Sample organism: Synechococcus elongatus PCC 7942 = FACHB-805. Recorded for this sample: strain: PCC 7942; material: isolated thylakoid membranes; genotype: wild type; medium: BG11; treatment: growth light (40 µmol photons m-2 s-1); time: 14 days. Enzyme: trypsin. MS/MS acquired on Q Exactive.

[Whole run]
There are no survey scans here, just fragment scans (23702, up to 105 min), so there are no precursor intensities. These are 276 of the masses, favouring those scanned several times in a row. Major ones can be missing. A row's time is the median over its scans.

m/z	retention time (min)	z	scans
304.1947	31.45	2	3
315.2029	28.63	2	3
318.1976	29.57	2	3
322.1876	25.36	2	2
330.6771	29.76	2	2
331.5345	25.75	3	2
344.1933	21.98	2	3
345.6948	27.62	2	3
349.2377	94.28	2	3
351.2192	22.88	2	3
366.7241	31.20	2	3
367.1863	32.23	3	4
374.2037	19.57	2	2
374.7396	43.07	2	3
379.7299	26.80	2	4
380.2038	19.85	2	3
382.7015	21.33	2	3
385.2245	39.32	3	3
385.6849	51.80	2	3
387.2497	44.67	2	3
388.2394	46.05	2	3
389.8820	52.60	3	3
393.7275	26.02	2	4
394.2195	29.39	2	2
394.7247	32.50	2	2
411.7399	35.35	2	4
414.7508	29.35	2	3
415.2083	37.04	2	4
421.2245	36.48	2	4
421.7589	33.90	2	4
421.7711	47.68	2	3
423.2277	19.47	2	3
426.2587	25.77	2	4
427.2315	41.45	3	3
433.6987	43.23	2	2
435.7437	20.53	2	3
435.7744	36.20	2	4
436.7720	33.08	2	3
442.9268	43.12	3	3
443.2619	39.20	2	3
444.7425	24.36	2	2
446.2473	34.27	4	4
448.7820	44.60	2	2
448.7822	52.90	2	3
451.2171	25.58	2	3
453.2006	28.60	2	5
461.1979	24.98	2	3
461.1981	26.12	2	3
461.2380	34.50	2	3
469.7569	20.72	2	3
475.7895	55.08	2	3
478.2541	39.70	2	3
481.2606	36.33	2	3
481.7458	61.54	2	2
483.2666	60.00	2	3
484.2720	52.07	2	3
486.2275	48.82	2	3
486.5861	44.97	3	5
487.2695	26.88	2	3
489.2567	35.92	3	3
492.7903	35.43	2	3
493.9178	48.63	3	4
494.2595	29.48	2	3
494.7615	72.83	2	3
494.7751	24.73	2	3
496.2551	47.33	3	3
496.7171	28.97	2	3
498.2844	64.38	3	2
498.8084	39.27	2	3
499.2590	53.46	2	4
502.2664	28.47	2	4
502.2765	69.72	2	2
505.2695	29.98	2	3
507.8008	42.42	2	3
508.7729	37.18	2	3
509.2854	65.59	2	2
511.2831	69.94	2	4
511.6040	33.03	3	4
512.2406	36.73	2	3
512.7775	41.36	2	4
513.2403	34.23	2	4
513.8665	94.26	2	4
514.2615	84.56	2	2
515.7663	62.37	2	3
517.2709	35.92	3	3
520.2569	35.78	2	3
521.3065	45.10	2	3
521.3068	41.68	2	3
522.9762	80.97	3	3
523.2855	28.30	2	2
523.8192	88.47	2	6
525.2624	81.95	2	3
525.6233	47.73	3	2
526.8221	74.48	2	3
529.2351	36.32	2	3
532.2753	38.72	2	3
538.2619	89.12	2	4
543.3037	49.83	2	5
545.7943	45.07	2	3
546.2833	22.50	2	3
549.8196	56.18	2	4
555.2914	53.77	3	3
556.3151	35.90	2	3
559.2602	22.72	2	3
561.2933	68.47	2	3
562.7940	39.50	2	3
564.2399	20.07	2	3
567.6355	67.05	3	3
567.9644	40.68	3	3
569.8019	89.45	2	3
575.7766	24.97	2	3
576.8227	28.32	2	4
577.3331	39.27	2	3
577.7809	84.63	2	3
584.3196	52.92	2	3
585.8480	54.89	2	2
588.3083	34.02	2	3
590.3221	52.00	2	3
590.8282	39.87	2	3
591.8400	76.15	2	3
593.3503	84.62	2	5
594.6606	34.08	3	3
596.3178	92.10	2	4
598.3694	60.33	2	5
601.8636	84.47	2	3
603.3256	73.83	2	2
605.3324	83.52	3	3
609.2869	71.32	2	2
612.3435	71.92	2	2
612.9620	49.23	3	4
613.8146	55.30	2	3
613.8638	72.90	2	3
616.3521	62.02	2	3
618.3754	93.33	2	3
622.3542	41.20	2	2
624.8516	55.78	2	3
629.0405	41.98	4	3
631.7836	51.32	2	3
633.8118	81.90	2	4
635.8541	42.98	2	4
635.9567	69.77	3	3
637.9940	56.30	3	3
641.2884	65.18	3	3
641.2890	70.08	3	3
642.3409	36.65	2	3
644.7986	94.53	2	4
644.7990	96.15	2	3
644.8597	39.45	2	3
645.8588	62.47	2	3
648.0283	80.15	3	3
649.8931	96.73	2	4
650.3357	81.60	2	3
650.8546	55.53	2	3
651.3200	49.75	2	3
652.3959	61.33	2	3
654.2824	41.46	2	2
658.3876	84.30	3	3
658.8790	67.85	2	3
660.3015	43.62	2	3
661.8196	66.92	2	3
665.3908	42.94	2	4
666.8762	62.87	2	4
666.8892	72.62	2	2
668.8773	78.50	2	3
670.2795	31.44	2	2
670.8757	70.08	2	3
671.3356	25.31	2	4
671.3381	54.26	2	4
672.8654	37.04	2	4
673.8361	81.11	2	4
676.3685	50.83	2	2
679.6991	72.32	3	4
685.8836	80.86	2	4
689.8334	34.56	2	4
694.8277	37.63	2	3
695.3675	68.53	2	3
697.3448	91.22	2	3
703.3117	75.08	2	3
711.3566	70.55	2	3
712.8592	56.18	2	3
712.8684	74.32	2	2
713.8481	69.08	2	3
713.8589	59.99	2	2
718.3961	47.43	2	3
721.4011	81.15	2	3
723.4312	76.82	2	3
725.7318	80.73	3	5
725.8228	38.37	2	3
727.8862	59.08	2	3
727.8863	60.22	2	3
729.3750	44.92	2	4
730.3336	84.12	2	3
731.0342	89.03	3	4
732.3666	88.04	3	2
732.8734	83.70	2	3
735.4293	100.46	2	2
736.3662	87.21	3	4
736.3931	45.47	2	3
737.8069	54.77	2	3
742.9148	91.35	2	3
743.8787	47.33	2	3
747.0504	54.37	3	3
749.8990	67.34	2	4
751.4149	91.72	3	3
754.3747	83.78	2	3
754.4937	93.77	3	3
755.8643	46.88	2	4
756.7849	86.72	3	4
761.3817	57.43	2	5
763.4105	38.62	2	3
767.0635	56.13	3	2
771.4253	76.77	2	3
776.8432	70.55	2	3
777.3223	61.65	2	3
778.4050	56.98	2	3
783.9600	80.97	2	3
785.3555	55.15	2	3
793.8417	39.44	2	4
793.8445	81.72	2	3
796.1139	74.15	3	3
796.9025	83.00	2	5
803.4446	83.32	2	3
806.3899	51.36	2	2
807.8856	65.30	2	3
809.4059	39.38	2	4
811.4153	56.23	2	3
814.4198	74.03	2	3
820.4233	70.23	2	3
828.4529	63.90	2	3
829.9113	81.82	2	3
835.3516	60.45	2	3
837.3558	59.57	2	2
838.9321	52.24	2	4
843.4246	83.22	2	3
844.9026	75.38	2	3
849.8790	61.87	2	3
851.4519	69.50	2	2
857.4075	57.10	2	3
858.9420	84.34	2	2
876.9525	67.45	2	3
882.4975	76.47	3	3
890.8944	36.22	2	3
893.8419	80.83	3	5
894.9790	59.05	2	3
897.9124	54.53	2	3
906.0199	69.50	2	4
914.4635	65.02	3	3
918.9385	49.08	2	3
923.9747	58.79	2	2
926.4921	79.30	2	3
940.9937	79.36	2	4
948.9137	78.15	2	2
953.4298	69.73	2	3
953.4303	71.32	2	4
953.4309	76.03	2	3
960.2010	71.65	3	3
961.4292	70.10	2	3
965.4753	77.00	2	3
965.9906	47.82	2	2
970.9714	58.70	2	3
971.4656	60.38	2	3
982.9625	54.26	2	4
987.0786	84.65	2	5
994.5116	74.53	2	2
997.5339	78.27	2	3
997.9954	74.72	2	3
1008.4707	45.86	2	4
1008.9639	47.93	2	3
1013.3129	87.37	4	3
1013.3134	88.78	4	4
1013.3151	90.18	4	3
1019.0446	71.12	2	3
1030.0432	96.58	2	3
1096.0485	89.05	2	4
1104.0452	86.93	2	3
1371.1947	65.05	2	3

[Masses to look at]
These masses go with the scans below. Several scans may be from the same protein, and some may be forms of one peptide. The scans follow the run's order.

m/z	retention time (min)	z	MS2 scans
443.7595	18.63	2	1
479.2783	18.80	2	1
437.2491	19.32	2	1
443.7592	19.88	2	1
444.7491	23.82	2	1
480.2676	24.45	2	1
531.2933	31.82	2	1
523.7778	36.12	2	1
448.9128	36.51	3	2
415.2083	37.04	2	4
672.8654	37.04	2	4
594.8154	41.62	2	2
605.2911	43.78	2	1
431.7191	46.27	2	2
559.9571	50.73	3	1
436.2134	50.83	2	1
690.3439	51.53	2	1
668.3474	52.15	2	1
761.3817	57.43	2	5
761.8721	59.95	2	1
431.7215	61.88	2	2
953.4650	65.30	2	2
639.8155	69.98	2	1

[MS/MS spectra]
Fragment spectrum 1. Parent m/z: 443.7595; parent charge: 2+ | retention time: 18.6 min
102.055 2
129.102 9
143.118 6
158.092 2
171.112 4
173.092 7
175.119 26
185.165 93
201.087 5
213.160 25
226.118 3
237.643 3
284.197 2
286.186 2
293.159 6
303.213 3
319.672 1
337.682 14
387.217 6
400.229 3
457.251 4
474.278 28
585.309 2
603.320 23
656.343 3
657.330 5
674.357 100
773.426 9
Peaks accounted for: y1 +R = 175.12; y2 +K = 303.21; y4 +GN = 474.28; y4²⁺ = 237.64; y5 +E = 603.32; y6 +A = 674.36; y6²⁺ = 337.68; y7 +V = 773.43; y7²⁺ = 387.22; b2 +LV = 213.16; b3 +A = 284.20; y1-NH3 = 158.09; y2-NH3 = 286.19; y3-NH3 = 400.23; y4-NH3 = 457.25; y5-H2O = 585.31; y5-H2O²⁺ = 293.16; y6-H2O = 656.34; y6-NH3 = 657.33; a2 = 185.17; VA-CO internal = 143.12; VA internal = 171.11; AE-CO internal = 173.09; AE internal = 201.09; imm(E) = 102.06
Candidates, best first:
1. LVAEGNKR (confidence 99%)
From: C-phycocyanin beta subunit (cpcB1, P06539) (or a close relative)

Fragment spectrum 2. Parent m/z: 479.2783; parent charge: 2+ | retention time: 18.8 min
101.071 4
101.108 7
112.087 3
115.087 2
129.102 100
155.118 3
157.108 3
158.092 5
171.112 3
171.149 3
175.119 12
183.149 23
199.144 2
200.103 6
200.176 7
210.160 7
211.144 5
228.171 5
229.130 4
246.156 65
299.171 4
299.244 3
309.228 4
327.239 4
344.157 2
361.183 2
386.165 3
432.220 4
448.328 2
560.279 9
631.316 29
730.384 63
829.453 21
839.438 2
Peaks accounted for: y1 +R = 175.12; y2 +A = 246.16; y3 +D = 361.18; y4 +A = 432.22; y5 +Q = 560.28; y6 +A = 631.32; y7 +V = 730.38; y8 +V = 829.45; b2 +KV = 228.17; b3 +V = 327.24; y1-H2O = 157.11; y1-NH3 = 158.09; y2-NH3 = 229.13; y3-NH3 = 344.16; b2-H2O = 210.16; b2-NH3 = 211.14; b3-H2O = 309.23; a1 = 101.11; a2 = 200.18; a3 = 299.24; VA internal = 171.11; VV-CO internal = 171.15; VV internal = 199.14; AQ internal = 200.10; VAQ internal = 299.17; AQAD internal = 386.17; imm(Q) = 101.07; imm(R-NH3) = 112.09
Candidates, best first:
1. KVVAQADAR (confidence 99%)
From: C-phycocyanin beta subunit (cpcB1, P06539) (or a close relative)

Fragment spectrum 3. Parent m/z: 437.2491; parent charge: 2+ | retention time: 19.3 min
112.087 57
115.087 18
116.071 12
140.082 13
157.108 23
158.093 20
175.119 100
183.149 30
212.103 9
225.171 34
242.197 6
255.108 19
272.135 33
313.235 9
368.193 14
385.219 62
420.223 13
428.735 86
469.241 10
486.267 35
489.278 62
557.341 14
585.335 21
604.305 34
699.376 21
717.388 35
Peaks accounted for: y1 +R = 175.12; y4 +TVN = 489.28; y5 +D = 604.31; y6 +I = 717.39; b3 +RID = 385.22; b4 +T = 486.27; b5 +V = 585.34; b6 +N = 699.38; y1-H2O = 157.11; y1-NH3 = 158.09; y2-NH3 = 272.14; b3-NH3 = 368.19; b4-NH3 = 469.24; a2 = 242.20; a5 = 557.34; p-NH3²⁺ = 428.74; imm(R-NH3) = 112.09
Candidates, best first:
1. RIDTVNR (confidence 99%)
From: C-phycocyanin beta subunit (cpcB1, P06539) (or a close relative)

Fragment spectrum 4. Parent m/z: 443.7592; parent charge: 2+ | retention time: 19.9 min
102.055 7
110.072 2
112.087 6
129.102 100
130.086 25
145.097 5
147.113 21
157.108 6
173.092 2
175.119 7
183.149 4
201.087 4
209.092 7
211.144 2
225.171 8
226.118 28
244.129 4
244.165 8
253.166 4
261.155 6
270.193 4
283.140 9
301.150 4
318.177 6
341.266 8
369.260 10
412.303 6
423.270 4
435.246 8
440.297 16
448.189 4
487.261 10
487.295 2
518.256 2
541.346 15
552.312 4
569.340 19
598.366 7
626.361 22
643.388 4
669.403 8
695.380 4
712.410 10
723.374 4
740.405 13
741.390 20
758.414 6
Peaks accounted for: y1 +K = 147.11; y2 +N = 261.16; y3 +G = 318.18; y5 +AE = 518.26; b2 +RL = 270.19; b3 +V = 369.26; b4 +A = 440.30; b5 +E = 569.34; b6 +G = 626.36; b7 +N = 740.41; y1-H2O = 129.10; y1-NH3 = 130.09; y2-NH3 = 244.13; y3-NH3 = 301.15; b2-NH3 = 253.17; b4-NH3 = 423.27; b5-NH3 = 552.31; b7-NH3 = 723.37; a3 = 341.27; a4 = 412.30; a5 = 541.35; a6 = 598.37; a7 = 712.41; p-NH3²⁺ = 435.25; imm(E) = 102.06; imm(R-NH3) = 112.09
Candidates, best first:
1. RLVAEGNK (confidence 99%)
From: C-phycocyanin beta subunit (cpcB1, P06539) (or a close relative)

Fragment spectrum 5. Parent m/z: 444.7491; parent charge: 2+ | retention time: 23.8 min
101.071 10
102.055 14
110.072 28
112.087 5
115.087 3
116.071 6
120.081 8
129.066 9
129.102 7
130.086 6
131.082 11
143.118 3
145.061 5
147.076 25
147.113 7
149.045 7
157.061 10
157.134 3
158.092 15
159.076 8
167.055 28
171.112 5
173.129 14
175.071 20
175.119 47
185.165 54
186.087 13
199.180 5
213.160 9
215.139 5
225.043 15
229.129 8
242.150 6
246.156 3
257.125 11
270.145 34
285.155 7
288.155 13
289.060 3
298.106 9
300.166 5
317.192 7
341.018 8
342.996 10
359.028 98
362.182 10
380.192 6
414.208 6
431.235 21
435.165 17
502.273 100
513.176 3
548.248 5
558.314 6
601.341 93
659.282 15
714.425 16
Peaks accounted for: y1 +R = 175.12; y2 +A = 246.16; y3 +A = 317.19; y4 +N = 431.24; y5 +A = 502.27; y6 +V = 601.34; y7 +I = 714.43; b2 +SS = 175.07; b3 +I = 288.16; y1-NH3 = 158.09; y2-NH3 = 229.13; y3-NH3 = 300.17; y4-NH3 = 414.21; b2-H2O = 157.06; b3-H2O = 270.15; a2 = 147.08; VA-CO internal = 143.12; VA internal = 171.11; IV-CO internal = 185.17; AN internal = 186.09; IV internal = 213.16; ANA internal = 257.13; VAN internal = 285.16; imm(R-NH3) = 112.09
Candidates, best first:
1. SSIVANAAR (confidence 99%)
From: C-phycocyanin beta subunit (cpcB1, P06539) (or a close relative)

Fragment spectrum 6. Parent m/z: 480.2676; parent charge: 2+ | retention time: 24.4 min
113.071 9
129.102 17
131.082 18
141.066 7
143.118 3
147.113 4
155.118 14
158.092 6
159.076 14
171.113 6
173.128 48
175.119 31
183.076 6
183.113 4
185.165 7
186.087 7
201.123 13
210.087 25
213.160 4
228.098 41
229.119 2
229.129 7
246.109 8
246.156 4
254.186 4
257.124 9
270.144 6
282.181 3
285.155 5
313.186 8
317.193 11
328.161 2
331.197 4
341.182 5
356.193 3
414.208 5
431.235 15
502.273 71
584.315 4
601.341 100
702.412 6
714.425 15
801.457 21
Against scan 5, the neutral mass is about 71.04 Da heavier. Shared peaks include that scan's y1, y2, y3, y4, y5, y6 and y7. Shifted by that mass: scan 5's b2 to 246.11 (b3 here).
Peaks accounted for: y1 +R = 175.12; y2 +A = 246.16; y3 +A = 317.19; y4 +N = 431.24; y5 +A = 502.27; y6 +V = 601.34; y7 +I = 714.43; y8 +S = 801.46; b2 +AS = 159.08; b3 +S = 246.11; y1-NH3 = 158.09; y2-NH3 = 229.13; y4-NH3 = 414.21; y6-NH3 = 584.32; b2-H2O = 141.07; b3-H2O = 228.10; b4-H2O = 341.18; a2 = 131.08; VA-CO internal = 143.12; VA internal = 171.11; SI-CO internal = 173.13; SI-H2O internal = 183.11; IV-CO internal = 185.17; AN internal = 186.09; SI internal = 201.12; IV internal = 213.16; ANA internal = 257.12; VAN internal = 285.16; ANAA internal = 328.16; VANA internal = 356.19
Candidates, best first:
1. ASSIVANAAR (confidence 99%)
From: C-phycocyanin beta subunit (cpcB1, P06539) (or a close relative)

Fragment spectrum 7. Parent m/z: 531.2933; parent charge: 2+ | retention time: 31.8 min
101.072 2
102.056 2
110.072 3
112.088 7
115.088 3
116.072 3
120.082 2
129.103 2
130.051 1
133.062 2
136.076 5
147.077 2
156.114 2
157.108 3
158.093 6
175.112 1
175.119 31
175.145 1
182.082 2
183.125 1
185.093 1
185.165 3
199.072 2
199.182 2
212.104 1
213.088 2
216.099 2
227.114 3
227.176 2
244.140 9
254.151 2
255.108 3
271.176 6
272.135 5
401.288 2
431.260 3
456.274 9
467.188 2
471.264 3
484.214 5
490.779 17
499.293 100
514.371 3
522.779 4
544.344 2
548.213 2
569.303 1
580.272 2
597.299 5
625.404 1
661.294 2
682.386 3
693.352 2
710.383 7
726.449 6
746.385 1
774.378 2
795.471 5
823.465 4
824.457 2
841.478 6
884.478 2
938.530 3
Peaks accounted for: y1 +R = 175.12; y3 +IL = 401.29; y4 +I = 514.37; b2 +RD = 272.14; b4 +M[Oxidation]E = 548.21; b5 +I = 661.29; b6 +I = 774.38; y1-H2O = 157.11; y1-NH3 = 158.09; y2-NH3 = 271.18; y5-H2O = 625.40; y6-CH4SO = 726.45; y7-CH4SO = 841.48; b2-NH3 = 255.11; b4-CH4SO = 484.21; b5-CH4SO = 597.30; b6-CH4SO = 710.38; b7-CH4SO = 823.47; a2 = 244.14; a6 = 746.39; p-CH4SO²⁺ = 499.29; p-NH3²⁺ = 522.78; imm(E) = 102.06; imm(R-NH3) = 112.09
Candidates, best first:
1. RDM[Oxidation]EIILR (confidence 99%)
From: C-phycocyanin beta subunit (cpcB1, P06539) (or a close relative)

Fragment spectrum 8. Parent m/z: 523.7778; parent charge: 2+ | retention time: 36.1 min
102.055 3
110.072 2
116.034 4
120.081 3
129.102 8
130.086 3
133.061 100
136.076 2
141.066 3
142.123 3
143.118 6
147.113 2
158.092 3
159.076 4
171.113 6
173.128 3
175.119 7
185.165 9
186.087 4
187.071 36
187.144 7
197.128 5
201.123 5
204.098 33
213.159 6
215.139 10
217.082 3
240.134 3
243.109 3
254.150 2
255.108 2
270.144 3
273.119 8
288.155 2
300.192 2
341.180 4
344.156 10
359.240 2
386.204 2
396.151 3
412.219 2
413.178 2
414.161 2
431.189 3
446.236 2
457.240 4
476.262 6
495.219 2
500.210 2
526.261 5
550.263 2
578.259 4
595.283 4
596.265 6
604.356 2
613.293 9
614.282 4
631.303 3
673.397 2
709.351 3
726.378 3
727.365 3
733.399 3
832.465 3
Peaks accounted for: y1 +N = 133.06; y2 +A = 204.10; b2 +IT = 215.14; b4 +GN = 386.20; b5 +A = 457.24; b7 +SS = 631.30; y1-NH3 = 116.03; y2-H2O = 186.09; y2-NH3 = 187.07; b2-H2O = 197.13; b3-H2O = 254.15; b6-H2O = 526.26; b7-H2O = 613.29; b7-NH3 = 614.28; b8-H2O = 726.38; b8-NH3 = 727.37; a2 = 187.14; TG-H2O internal = 141.07; VA-CO internal = 143.12; TG internal = 159.08; VA internal = 171.11; SI-CO internal = 173.13; IV-CO internal = 185.17; SI internal = 201.12; IV internal = 213.16; GNA internal = 243.11; TGN-H2O internal = 255.11; SSI-H2O internal = 270.14; TGN internal = 273.12; SSI internal = 288.16; SIV internal = 300.19; TGNA internal = 344.16
Candidates, best first:
1. ITGNASSIVAN (confidence 99%)
From: C-phycocyanin beta subunit (cpcB1, P06539) (or a close relative)

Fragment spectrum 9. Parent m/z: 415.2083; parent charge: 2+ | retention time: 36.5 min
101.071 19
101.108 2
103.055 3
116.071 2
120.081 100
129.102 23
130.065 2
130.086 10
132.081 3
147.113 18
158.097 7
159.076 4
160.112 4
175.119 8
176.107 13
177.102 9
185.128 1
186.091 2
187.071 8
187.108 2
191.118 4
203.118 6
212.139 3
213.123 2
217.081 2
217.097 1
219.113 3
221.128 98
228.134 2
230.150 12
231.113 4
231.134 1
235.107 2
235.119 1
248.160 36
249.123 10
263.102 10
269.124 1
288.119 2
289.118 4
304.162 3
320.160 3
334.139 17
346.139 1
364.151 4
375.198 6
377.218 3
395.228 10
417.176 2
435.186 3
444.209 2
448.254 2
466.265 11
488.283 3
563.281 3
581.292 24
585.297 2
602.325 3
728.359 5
Peaks accounted for: y1 +K = 147.11; y2 +T = 248.16; y3 +F = 395.23; y4 +A = 466.27; y5 +D = 581.29; y6 +F = 728.36; b2 +TF = 249.12; b3 +D = 364.15; b4 +A = 435.19; y1-H2O = 129.10; y1-NH3 = 130.09; y2-H2O = 230.15; y2-NH3 = 231.13; y3-H2O = 377.22; y4-H2O = 448.25; y5-H2O = 563.28; b2-H2O = 231.11; b3-H2O = 346.14; b4-H2O = 417.18; a2 = 221.13; DA-CO internal = 159.08; DA internal = 187.07; AF-CO internal = 191.12; AF internal = 219.11; FD-CO internal = 235.11; FD internal = 263.10; AFT internal = 320.16; FDA internal = 334.14; imm(K) = 101.11; imm(F) = 120.08
Candidates, best first:
1. TFDAFTK (confidence 99%)
From: C-phycocyanin beta subunit (cpcB1, P06539) (or a close relative)

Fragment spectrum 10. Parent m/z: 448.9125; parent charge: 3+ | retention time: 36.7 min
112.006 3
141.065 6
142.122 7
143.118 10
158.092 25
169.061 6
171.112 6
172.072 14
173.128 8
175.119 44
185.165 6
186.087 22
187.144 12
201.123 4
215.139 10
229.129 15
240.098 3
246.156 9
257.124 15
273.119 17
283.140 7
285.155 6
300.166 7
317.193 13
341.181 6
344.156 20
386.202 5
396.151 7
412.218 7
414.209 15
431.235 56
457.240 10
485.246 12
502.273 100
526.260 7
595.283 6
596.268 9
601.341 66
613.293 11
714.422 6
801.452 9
Compared with scan 8, this peptide measures about 298.17 Da heavier. Recurring here: scan 8's b2, b4 and b5. Moved by the same mass: that scan's y1 to 431.24 (y4 here), y2 to 502.27 (y5 here).
Peaks accounted for: y1 +R = 175.12; y2 +A = 246.16; y3 +A = 317.19; y4 +N = 431.24; y5 +A = 502.27; y6 +V = 601.34; y7 +I = 714.42; y8 +S = 801.45; b2 +IT = 215.14; b4 +GN = 386.20; b5 +A = 457.24; y1-NH3 = 158.09; y2-NH3 = 229.13; y3-NH3 = 300.17; y4-NH3 = 414.21; y5-NH3 = 485.25; b6-H2O = 526.26; b7-H2O = 613.29; a2 = 187.14; VA-CO internal = 143.12; VA internal = 171.11; GN internal = 172.07; SI-CO internal = 173.13; NA internal = 186.09; SI internal = 201.12; ANA internal = 257.12; TGN internal = 273.12; VAN internal = 285.16; TGNA internal = 344.16
Candidates, best first:
1. ITGNASSIVANAAR (confidence 99%)
From: C-phycocyanin beta subunit (cpcB1, P06539) (or a close relative)

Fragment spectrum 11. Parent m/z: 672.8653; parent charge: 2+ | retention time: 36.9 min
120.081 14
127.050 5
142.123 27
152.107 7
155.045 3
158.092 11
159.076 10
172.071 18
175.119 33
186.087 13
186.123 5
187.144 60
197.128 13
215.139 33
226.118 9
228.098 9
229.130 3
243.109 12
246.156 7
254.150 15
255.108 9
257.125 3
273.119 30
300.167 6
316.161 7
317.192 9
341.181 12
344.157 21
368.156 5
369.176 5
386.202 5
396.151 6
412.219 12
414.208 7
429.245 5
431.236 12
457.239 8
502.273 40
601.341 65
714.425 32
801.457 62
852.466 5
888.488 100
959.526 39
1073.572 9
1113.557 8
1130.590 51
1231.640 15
Same neutral mass as scan 10, at another charge and at about the same time. Recurring here: that scan's y1, y2, y3, y4, y5, y6, y7 and y8.
Peaks accounted for: y1 +R = 175.12; y2 +A = 246.16; y3 +A = 317.19; y4 +N = 431.24; y5 +A = 502.27; y6 +V = 601.34; y7 +I = 714.43; y8 +S = 801.46; y9 +S = 888.49; y10 +A = 959.53; y11 +N = 1073.57; y12 +G = 1130.59; y13 +T = 1231.64; b2 +IT = 215.14; b4 +GN = 386.20; b5 +A = 457.24; y1-NH3 = 158.09; y2-NH3 = 229.13; y3-NH3 = 300.17; y4-NH3 = 414.21; y12-NH3 = 1113.56; b2-H2O = 197.13; b3-H2O = 254.15; b4-NH3 = 369.18; a2 = 187.14; a5 = 429.25; TG internal = 159.08; GN internal = 172.07; NA internal = 186.09; GNA internal = 243.11; TGN-H2O internal = 255.11; ANA internal = 257.13; TGN internal = 273.12; TGNA internal = 344.16
Candidates, best first:
1. ITGNASSIVANAAR (confidence 99%)
From: C-phycocyanin beta subunit (cpcB1, P06539) (or a close relative)

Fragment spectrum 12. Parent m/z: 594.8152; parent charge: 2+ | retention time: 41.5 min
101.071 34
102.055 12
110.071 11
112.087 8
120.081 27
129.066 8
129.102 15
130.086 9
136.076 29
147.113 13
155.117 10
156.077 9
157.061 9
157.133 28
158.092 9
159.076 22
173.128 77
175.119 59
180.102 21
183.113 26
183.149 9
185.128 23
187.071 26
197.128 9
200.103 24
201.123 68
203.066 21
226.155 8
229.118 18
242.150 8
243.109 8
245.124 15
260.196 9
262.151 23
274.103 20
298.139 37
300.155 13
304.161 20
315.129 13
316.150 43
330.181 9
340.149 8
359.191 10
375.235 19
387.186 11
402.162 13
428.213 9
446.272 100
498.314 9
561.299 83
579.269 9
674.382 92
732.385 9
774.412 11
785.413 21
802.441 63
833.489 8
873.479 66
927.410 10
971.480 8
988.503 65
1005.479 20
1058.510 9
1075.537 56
Peaks accounted for: y1 +R = 175.12; y2 +S = 262.15; y3 +L = 375.24; y4 +A = 446.27; y5 +D = 561.30; y6 +L = 674.38; y7 +Q = 802.44; y8 +A = 873.48; y9 +D = 988.50; y10 +S = 1075.54; b2 +LS = 201.12; b3 +D = 316.15; b4 +A = 387.19; y1-NH3 = 158.09; y2-NH3 = 245.12; y7-NH3 = 785.41; y9-NH3 = 971.48; y10-NH3 = 1058.51; b2-H2O = 183.11; b3-H2O = 298.14; a2 = 173.13; a4 = 359.19; AL-CO internal = 157.13; DA-CO internal = 159.08; AL internal = 185.13; DA internal = 187.07; AQ internal = 200.10; SD internal = 203.07; LD internal = 229.12; QL internal = 242.15; SDA internal = 274.10; LDA internal = 300.16; DAQ internal = 315.13; SDAQ internal = 402.16; DAQL internal = 428.21; imm(Q) = 101.07; imm(R-NH3) = 112.09
Candidates, best first:
1. LSDAQLDALSR (confidence 99%)
From: C-phycocyanin beta subunit (cpcB1, P06539) (or a close relative)

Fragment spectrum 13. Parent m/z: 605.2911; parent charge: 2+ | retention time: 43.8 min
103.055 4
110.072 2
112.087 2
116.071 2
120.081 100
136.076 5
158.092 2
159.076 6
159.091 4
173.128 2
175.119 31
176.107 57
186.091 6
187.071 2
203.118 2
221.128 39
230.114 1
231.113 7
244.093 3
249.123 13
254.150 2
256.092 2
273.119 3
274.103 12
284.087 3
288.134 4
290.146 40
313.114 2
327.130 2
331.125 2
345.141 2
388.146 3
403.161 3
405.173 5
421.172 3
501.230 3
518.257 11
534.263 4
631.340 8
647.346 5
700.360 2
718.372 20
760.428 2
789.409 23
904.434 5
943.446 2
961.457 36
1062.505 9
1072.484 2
Peaks accounted for: y1 +R = 175.12; y2 +D = 290.15; y3 +D = 405.17; y4 +L = 518.26; y5 +I = 631.34; y6 +S = 718.37; y7 +A = 789.41; y8 +D = 904.43; y9 +G = 961.46; y10 +T = 1062.51; b2 +FT = 249.12; b4 +GD = 421.17; y1-NH3 = 158.09; y2-NH3 = 273.12; y3-NH3 = 388.15; y4-NH3 = 501.23; y6-H2O = 700.36; y9-H2O = 943.45; b2-H2O = 231.11; b3-H2O = 288.13; b4-H2O = 403.16; a2 = 221.13; TG internal = 159.08; DA internal = 187.07; GDA internal = 244.09; TGD-H2O internal = 256.09; TGD internal = 274.10; GDAS internal = 331.13; TGDA internal = 345.14; imm(R-NH3) = 112.09; imm(F) = 120.08
Candidates, best first:
1. FTGDASILDDR (confidence 99%)
From: C-phycocyanin beta subunit (cpcB1, P06539) (or a close relative)

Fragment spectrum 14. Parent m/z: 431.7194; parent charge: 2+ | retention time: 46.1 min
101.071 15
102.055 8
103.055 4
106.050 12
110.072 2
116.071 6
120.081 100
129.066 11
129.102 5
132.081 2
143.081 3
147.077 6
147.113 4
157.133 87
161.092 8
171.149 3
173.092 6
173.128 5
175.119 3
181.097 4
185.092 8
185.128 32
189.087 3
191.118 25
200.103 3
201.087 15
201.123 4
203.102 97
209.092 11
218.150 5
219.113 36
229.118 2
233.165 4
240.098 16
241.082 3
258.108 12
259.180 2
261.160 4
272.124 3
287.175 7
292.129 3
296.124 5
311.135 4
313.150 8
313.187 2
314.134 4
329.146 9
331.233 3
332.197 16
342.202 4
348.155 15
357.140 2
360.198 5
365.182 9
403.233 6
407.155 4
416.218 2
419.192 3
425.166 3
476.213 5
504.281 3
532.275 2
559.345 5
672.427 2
Peaks accounted for: y1 +S = 106.05; y2 +P = 203.10; b2 +AL = 185.13; b3 +F = 332.20; b4 +A = 403.23; b5 +E = 532.28; y2-H2O = 185.09; y3-H2O = 313.15; y3-NH3 = 314.13; a2 = 157.13; a5 = 504.28; AE-CO internal = 173.09; FA-CO internal = 191.12; AE internal = 201.09; FA internal = 219.11; LF-CO internal = 233.17; EQ-H2O internal = 240.10; EQ internal = 258.11; LF internal = 261.16; AEQ-H2O internal = 311.14; AEQ internal = 329.15; FAE internal = 348.16; FAEQ internal = 476.21; imm(Q) = 101.07; imm(E) = 102.06; imm(F) = 120.08
Candidates, best first:
1. ALFAEQPS (confidence 99%)
From: C-phycocyanin beta subunit (cpcB1, P06539) (or a close relative)

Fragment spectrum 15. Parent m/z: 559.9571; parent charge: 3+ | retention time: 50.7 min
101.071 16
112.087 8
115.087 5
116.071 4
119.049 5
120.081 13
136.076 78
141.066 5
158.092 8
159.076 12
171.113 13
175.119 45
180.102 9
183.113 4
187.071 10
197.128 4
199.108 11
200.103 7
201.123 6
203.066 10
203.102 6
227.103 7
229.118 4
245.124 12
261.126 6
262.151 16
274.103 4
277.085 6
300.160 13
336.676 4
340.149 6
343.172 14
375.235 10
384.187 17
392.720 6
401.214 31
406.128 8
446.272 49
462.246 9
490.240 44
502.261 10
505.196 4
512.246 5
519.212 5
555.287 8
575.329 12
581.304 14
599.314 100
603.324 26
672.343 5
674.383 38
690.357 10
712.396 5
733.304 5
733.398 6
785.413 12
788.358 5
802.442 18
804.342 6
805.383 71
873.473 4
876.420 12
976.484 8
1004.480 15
Compared with scan 12, this peptide measures about 489.23 Da heavier. Recurring here: that scan's y1, y2, y3, y4, y6, y7 and y8. Shifted by that mass: that scan's b2 to 690.36 (b6 here), b3 to 805.38 (b7 here), b4 to 876.42 (b8 here).
Peaks accounted for: y1 +R = 175.12; y2 +S = 262.15; y3 +L = 375.24; y4 +A = 446.27; y6 +LD = 674.38; y7 +Q = 802.44; y8 +A = 873.47; b3 +RGE = 343.17; b4 +F = 490.24; b5 +L = 603.32; b6 +S = 690.36; b7 +D = 805.38; b8 +A = 876.42; b9 +Q = 1004.48; y1-NH3 = 158.09; y2-NH3 = 245.12; y7-NH3 = 785.41; y7-H2O²⁺ = 392.72; b6-H2O = 672.34; b6-H2O²⁺ = 336.68; b7-NH3 = 788.36; a4 = 462.25; a5 = 575.33; a9 = 976.48; GE-CO internal = 159.08; LS-H2O internal = 183.11; GE internal = 187.07; AQ internal = 200.10; LS internal = 201.12; SD internal = 203.07; LD internal = 229.12; SDA internal = 274.10; imm(Q) = 101.07; imm(R-NH3) = 112.09; imm(F) = 120.08
Candidates, best first:
1. RGEFLSDAQLDALSR (confidence 99%)
From: C-phycocyanin beta subunit (cpcB1, P06539) (or a close relative)

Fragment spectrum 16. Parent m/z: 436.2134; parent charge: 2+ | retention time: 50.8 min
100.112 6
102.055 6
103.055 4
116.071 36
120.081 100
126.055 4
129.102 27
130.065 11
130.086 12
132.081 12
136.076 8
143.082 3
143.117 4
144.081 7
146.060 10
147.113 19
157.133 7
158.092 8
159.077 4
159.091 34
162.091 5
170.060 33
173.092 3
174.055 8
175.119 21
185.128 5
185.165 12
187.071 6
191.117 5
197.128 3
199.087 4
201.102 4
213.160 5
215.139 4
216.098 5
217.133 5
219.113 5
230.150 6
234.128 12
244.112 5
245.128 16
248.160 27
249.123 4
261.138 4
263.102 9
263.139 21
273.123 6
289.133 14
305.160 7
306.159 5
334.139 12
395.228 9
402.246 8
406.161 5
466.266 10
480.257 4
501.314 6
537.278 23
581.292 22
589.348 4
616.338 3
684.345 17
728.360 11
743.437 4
Compared with scan 9, this peptide measures about 42.01 Da heavier. The peaks in common include scan 9's y1, y2, y3, y4, y5 and y6. Shifted by that mass: that scan's b3 to 406.16.
Peaks accounted for: y1 +K = 147.11; y2 +T = 248.16; y3 +F = 395.23; y4 +A = 466.27; y5 +D = 581.29; y6 +F = 728.36; b3 +[Acetyl]-TFD = 406.16; y1-H2O = 129.10; y1-NH3 = 130.09; y2-H2O = 230.15; b2-H2O = 273.12; a1 = 116.07; a2 = 263.14; FDA internal = 334.14; imm(F) = 120.08
Candidates, best first:
1. [Acetyl]-TFDAFTK (confidence 99%)
From: C-phycocyanin beta subunit (cpcB1, P06539) (or a close relative)

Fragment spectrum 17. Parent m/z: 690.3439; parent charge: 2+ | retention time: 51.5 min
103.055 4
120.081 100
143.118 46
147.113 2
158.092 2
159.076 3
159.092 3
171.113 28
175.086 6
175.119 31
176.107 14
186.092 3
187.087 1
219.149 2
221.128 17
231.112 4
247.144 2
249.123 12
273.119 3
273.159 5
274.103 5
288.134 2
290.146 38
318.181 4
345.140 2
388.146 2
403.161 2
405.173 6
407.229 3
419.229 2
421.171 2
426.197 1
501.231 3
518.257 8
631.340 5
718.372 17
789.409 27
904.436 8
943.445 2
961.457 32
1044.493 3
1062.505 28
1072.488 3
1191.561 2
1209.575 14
Compared with scan 13, the neutral mass is about 170.11 Da heavier. Shared peaks include that scan's y3, y4, y5, y6, y7, y8, y9 and y10. Shifted by that mass: scan 13's b2 to 419.23 (b4 here).
Peaks accounted for: y1 +R = 175.12; y2 +D = 290.15; y3 +D = 405.17; y4 +L = 518.26; y5 +I = 631.34; y6 +S = 718.37; y7 +A = 789.41; y8 +D = 904.44; y9 +G = 961.46; y10 +T = 1062.51; y11 +F = 1209.58; b2 +AV = 171.11; b3 +F = 318.18; b4 +T = 419.23; y1-NH3 = 158.09; y2-NH3 = 273.12; y3-NH3 = 388.15; y4-NH3 = 501.23; y9-H2O = 943.45; y10-H2O = 1044.49; y11-H2O = 1191.56; a2 = 143.12; TG internal = 159.08; VF-CO internal = 219.15; FT-CO internal = 221.13; FT-H2O internal = 231.11; VF internal = 247.14; FT internal = 249.12; TGD internal = 274.10; TGDA internal = 345.14; FTGD internal = 421.17; imm(F) = 120.08
Candidates, best first:
1. AVFTGDASILDDR (confidence 99%)
From: C-phycocyanin beta subunit (cpcB1, P06539) (or a close relative)

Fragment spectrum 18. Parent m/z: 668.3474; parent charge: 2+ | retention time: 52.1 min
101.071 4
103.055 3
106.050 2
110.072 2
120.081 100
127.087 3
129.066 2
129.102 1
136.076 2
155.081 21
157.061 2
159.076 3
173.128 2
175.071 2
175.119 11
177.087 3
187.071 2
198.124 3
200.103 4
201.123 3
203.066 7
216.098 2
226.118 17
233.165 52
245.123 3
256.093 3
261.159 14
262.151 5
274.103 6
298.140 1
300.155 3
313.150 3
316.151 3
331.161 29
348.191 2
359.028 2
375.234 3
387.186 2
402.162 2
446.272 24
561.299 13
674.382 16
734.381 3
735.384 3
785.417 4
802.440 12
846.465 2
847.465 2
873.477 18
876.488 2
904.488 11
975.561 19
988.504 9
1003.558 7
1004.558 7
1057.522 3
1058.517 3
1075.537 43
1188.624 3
Compared with scan 12, the neutral mass is about 147.06 Da heavier. Recurring here: scan 12's y3, y4, y5, y6, y7, y8, y9 and y10. Moved by the same mass: scan 12's b2 to 348.19 (b3 here).
Peaks accounted for: y1 +R = 175.12; y2 +S = 262.15; y3 +L = 375.23; y4 +A = 446.27; y5 +D = 561.30; y6 +L = 674.38; y7 +Q = 802.44; y8 +A = 873.48; y9 +D = 988.50; y10 +S = 1075.54; y11 +L = 1188.62; b2 +FL = 261.16; b3 +S = 348.19; y2-NH3 = 245.12; y7-NH3 = 785.42; y10-NH3 = 1058.52; b10-NH3 = 1057.52; a2 = 233.17; DA-CO internal = 159.08; LS-CO internal = 173.13; SD-CO internal = 175.07; DA internal = 187.07; AQ internal = 200.10; LS internal = 201.12; SD internal = 203.07; SDA-H2O internal = 256.09; SDA internal = 274.10; LSD-H2O internal = 298.14; LDA internal = 300.16; LSD internal = 316.15; LSDA internal = 387.19; SDAQ internal = 402.16; imm(Q) = 101.07; imm(F) = 120.08
Candidates, best first:
1. FLSDAQLDALSR (confidence 99%)
From: C-phycocyanin beta subunit (cpcB1, P06539) (or a close relative)

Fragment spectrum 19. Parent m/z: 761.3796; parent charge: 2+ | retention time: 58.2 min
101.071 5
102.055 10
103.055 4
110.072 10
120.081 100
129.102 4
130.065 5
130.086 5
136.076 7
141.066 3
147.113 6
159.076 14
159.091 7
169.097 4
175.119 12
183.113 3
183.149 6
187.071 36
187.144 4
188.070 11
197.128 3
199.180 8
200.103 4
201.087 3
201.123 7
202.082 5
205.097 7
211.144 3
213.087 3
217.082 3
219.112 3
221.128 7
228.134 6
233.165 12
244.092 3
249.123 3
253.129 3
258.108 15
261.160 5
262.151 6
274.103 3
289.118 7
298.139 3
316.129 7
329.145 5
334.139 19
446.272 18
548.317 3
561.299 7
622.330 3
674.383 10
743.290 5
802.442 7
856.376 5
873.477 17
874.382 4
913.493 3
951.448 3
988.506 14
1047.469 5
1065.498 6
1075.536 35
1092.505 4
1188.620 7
Relative to scan 15, the neutral mass is about 156.10 Da lighter. The peaks in common include scan 15's y1, y2, y4, y6, y7 and y8. Moved by the same mass: that scan's b3 to 187.07 (b2 here), b4 to 334.14 (b3 here).
Peaks accounted for: y1 +R = 175.12; y2 +S = 262.15; y4 +AL = 446.27; y5 +D = 561.30; y6 +L = 674.38; y7 +Q = 802.44; y8 +A = 873.48; y9 +D = 988.51; y10 +S = 1075.54; y11 +L = 1188.62; b2 +GE = 187.07; b3 +F = 334.14; b3-H2O = 316.13; a2 = 159.08; LS-H2O internal = 183.11; AQ internal = 200.10; LS internal = 201.12; FL-CO internal = 233.17; FL internal = 261.16; SDA internal = 274.10; imm(Q) = 101.07; imm(E) = 102.06; imm(F) = 120.08
Candidates, best first:
1. GEFLSDAQLDALSR (confidence 99%)
From: C-phycocyanin beta subunit (cpcB1, P06539) (or a close relative)

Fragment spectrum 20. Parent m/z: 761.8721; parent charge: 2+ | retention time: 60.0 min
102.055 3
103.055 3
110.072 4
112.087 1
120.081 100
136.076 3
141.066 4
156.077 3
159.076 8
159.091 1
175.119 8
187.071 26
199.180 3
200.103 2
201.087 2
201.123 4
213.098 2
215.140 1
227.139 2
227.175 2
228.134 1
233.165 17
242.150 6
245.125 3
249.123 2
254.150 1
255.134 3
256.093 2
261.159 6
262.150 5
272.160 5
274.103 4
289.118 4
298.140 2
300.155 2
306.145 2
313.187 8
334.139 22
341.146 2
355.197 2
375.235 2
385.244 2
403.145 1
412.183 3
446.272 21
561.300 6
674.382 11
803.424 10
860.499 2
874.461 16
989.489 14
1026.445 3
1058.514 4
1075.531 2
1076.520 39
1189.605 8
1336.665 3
Compared with scan 19, the neutral mass is about 0.99 Da heavier. Shared peaks include that scan's b2, b3, y1, y2, y4, y5 and y6. Moved by the same mass: that scan's y7 to 803.42, y8 to 874.46, y9 to 989.49, y10 to 1076.52, y11 to 1189.61.
Peaks accounted for: y1 +R = 175.12; y2 +S = 262.15; y3 +L = 375.24; y4 +A = 446.27; y5 +D = 561.30; y6 +L = 674.38; y7 +Q[Deamidated] = 803.42; y8 +A = 874.46; y9 +D = 989.49; y10 +S = 1076.52; y11 +L = 1189.61; y12 +F = 1336.67; b2 +GE = 187.07; b3 +F = 334.14; y2-NH3 = 245.13; y10-H2O = 1058.51; a2 = 159.08; a3 = 306.15; AQ[Deamidated] internal = 201.09; LS internal = 201.12; FL-CO internal = 233.17; ALS-H2O internal = 254.15; SDA-H2O internal = 256.09; FL internal = 261.16; ALS internal = 272.16; SDA internal = 274.10; LDA internal = 300.16; SDAQ[Deamidated] internal = 403.15; imm(E) = 102.06; imm(R-NH3) = 112.09; imm(F) = 120.08
Candidates, best first:
1. GEFLSDAQ[Deamidated]LDALSR (confidence 99%)
From: C-phycocyanin beta subunit (cpcB1, P06539) (or a close relative)

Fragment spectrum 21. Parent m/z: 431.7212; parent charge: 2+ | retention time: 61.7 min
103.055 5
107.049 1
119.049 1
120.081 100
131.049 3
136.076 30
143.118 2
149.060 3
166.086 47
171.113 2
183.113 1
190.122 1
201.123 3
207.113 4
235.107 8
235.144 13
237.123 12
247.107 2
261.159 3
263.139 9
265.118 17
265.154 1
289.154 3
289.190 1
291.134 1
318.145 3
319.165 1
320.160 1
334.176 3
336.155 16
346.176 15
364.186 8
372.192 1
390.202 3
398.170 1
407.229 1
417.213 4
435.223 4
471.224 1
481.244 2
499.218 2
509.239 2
Peaks accounted for: y1 +F = 166.09; y2 +V = 265.15; b2 +YV = 263.14; b3 +T = 364.19; y4-H2O = 481.24; b3-H2O = 346.18; b4-H2O = 509.24; a2 = 235.14; AV-CO internal = 143.12; AV internal = 171.11; VT-H2O internal = 183.11; VT internal = 201.12; YA-CO internal = 207.11; YA internal = 235.11; TY-CO internal = 237.12; TY-H2O internal = 247.11; TY internal = 265.12; TYA-H2O internal = 318.15; YAV internal = 334.18; TYA internal = 336.16; VTYA internal = 435.22; imm(F) = 120.08; imm(Y) = 136.08
Candidates, best first:
1. YVTYAVF (confidence 85%)
From: C-phycocyanin beta subunit (cpcB1, P06539) (or a close relative)

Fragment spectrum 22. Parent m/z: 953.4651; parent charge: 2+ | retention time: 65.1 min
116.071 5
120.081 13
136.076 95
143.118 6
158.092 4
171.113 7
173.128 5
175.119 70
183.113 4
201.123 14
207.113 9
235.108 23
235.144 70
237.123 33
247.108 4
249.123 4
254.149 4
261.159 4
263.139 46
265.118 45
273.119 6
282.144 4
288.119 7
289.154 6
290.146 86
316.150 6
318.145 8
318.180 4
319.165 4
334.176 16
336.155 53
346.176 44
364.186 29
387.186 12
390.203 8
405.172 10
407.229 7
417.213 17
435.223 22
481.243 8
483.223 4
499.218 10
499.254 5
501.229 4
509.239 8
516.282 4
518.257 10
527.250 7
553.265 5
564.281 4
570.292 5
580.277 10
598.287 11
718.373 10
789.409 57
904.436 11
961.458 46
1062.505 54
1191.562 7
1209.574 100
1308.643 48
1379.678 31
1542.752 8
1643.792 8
Relative to scan 17, this peptide measures about 526.24 Da heavier. The peaks in common include scan 17's y3, y4, y6, y7, y8, y9, y10 and y11.
Peaks accounted for: y1 +R = 175.12; y2 +D = 290.15; y3 +D = 405.17; y4 +L = 518.26; y6 +SI = 718.37; y7 +A = 789.41; y8 +D = 904.44; y9 +G = 961.46; y10 +T = 1062.51; y11 +F = 1209.57; y12 +V = 1308.64; y13 +A = 1379.68; y14 +Y = 1542.75; y15 +T = 1643.79; b2 +YV = 263.14; b3 +T = 364.19; b4 +Y = 527.25; b5 +A = 598.29; y1-NH3 = 158.09; y2-NH3 = 273.12; y4-NH3 = 501.23; y11-H2O = 1191.56; b3-H2O = 346.18; b4-H2O = 509.24; b5-H2O = 580.28; a2 = 235.14; a4 = 499.25; a5 = 570.29; AV-CO internal = 143.12; AV internal = 171.11; VT-CO internal = 173.13; VT-H2O internal = 183.11; VT internal = 201.12; YA-CO internal = 207.11; YA internal = 235.11; TY-CO internal = 237.12; TY-H2O internal = 247.11; FT internal = 249.12; TY internal = 265.12; TYA-H2O internal = 318.15; AVF internal = 318.18; YAV internal = 334.18; TYA internal = 336.16; DASI internal = 387.19; VTYA internal = 435.22; YAVF internal = 481.24; imm(F) = 120.08; imm(Y) = 136.08
Candidates, best first:
1. YVTYAVFTGDASILDDR (confidence 99%)
From: C-phycocyanin beta subunit (cpcB1, P06539) (or a close relative)

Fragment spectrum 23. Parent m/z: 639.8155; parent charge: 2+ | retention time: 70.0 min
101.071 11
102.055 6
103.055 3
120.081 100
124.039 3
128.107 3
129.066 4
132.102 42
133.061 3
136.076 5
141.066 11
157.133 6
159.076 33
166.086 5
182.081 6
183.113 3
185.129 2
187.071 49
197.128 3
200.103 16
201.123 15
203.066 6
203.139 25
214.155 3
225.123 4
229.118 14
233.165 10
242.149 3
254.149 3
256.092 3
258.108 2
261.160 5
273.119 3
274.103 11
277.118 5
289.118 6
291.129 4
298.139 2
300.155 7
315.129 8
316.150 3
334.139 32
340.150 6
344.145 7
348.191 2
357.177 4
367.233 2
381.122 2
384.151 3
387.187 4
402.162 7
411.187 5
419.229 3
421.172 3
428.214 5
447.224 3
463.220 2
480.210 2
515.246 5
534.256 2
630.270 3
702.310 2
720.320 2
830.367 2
Relative to scan 19, the neutral mass is about 243.13 Da lighter. The peaks in common include scan 19's b2 and b3. Shifted by that mass: scan 19's y4 to 203.14 (y2 here).
Peaks accounted for: y1 +L = 132.10; y2 +A = 203.14; b2 +GE = 187.07; b3 +F = 334.14; b4 +L = 447.22; b5 +S = 534.26; b7 +DA = 720.32; y2-H2O = 185.13; y3-H2O = 300.16; b7-H2O = 702.31; b8-H2O = 830.37; a2 = 159.08; a4 = 419.23; LS-H2O internal = 183.11; AQ internal = 200.10; LS internal = 201.12; SD internal = 203.07; QL-CO internal = 214.16; LD internal = 229.12; FL-CO internal = 233.17; QL internal = 242.15; SDA-H2O internal = 256.09; FL internal = 261.16; SDA internal = 274.10; EF internal = 277.12; LSD-H2O internal = 298.14; DAQ internal = 315.13; LSD internal = 316.15; FLS internal = 348.19; QLD internal = 357.18; LSDA internal = 387.19; SDAQ internal = 402.16; DAQL internal = 428.21; FLSD internal = 463.22; imm(Q) = 101.07; imm(E) = 102.06; imm(F) = 120.08
Candidates, best first:
1. GEFLSDAQLDAL (confidence 99%)
From: C-phycocyanin beta subunit (cpcB1, P06539) (or a close relative)

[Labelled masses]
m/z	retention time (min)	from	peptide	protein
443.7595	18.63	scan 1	LVAEGNKR	cpcB1 (or a close relative)
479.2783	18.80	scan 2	KVVAQADAR	cpcB1 (or a close relative)
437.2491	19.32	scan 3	RIDTVNR	cpcB1 (or a close relative)
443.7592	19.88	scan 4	RLVAEGNK	cpcB1 (or a close relative)
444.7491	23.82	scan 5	SSIVANAAR	cpcB1 (or a close relative)
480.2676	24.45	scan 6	ASSIVANAAR	cpcB1 (or a close relative)
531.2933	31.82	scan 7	RDM[Oxidation]EIILR	cpcB1 (or a close relative)
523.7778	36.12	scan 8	ITGNASSIVAN	cpcB1 (or a close relative)
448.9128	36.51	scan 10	ITGNASSIVANAAR	cpcB1 (or a close relative)
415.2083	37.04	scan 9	TFDAFTK	cpcB1 (or a close relative)
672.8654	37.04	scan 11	ITGNASSIVANAAR	cpcB1 (or a close relative)
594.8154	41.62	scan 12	LSDAQLDALSR	cpcB1 (or a close relative)
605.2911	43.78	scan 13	FTGDASILDDR	cpcB1 (or a close relative)
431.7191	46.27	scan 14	ALFAEQPS	cpcB1 (or a close relative)
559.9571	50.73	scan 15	RGEFLSDAQLDALSR	cpcB1 (or a close relative)
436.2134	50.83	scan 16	[Acetyl]-TFDAFTK	cpcB1 (or a close relative)
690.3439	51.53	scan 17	AVFTGDASILDDR	cpcB1 (or a close relative)
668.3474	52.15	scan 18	FLSDAQLDALSR	cpcB1 (or a close relative)
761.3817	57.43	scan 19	GEFLSDAQLDALSR	cpcB1 (or a close relative)
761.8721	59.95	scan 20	GEFLSDAQ[Deamidated]LDALSR	cpcB1 (or a close relative)
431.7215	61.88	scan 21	YVTYAVF	cpcB1 (or a close relative)
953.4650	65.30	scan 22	YVTYAVFTGDASILDDR	cpcB1 (or a close relative)
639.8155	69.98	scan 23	GEFLSDAQLDAL	cpcB1 (or a close relative)

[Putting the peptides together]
- Scans 1, 2, 3, 4, 5, 6, 7, 8, 9, 10, 11, 12, 13, 14, 15, 16, 17, 18, 19, 20, 21, 22 and 23: 20 peptides of C-phycocyanin beta subunit (cpcB1, P06539). These scans cover residues 2-66 and 85-109 of its 173 residues. Each could also come from a close relative.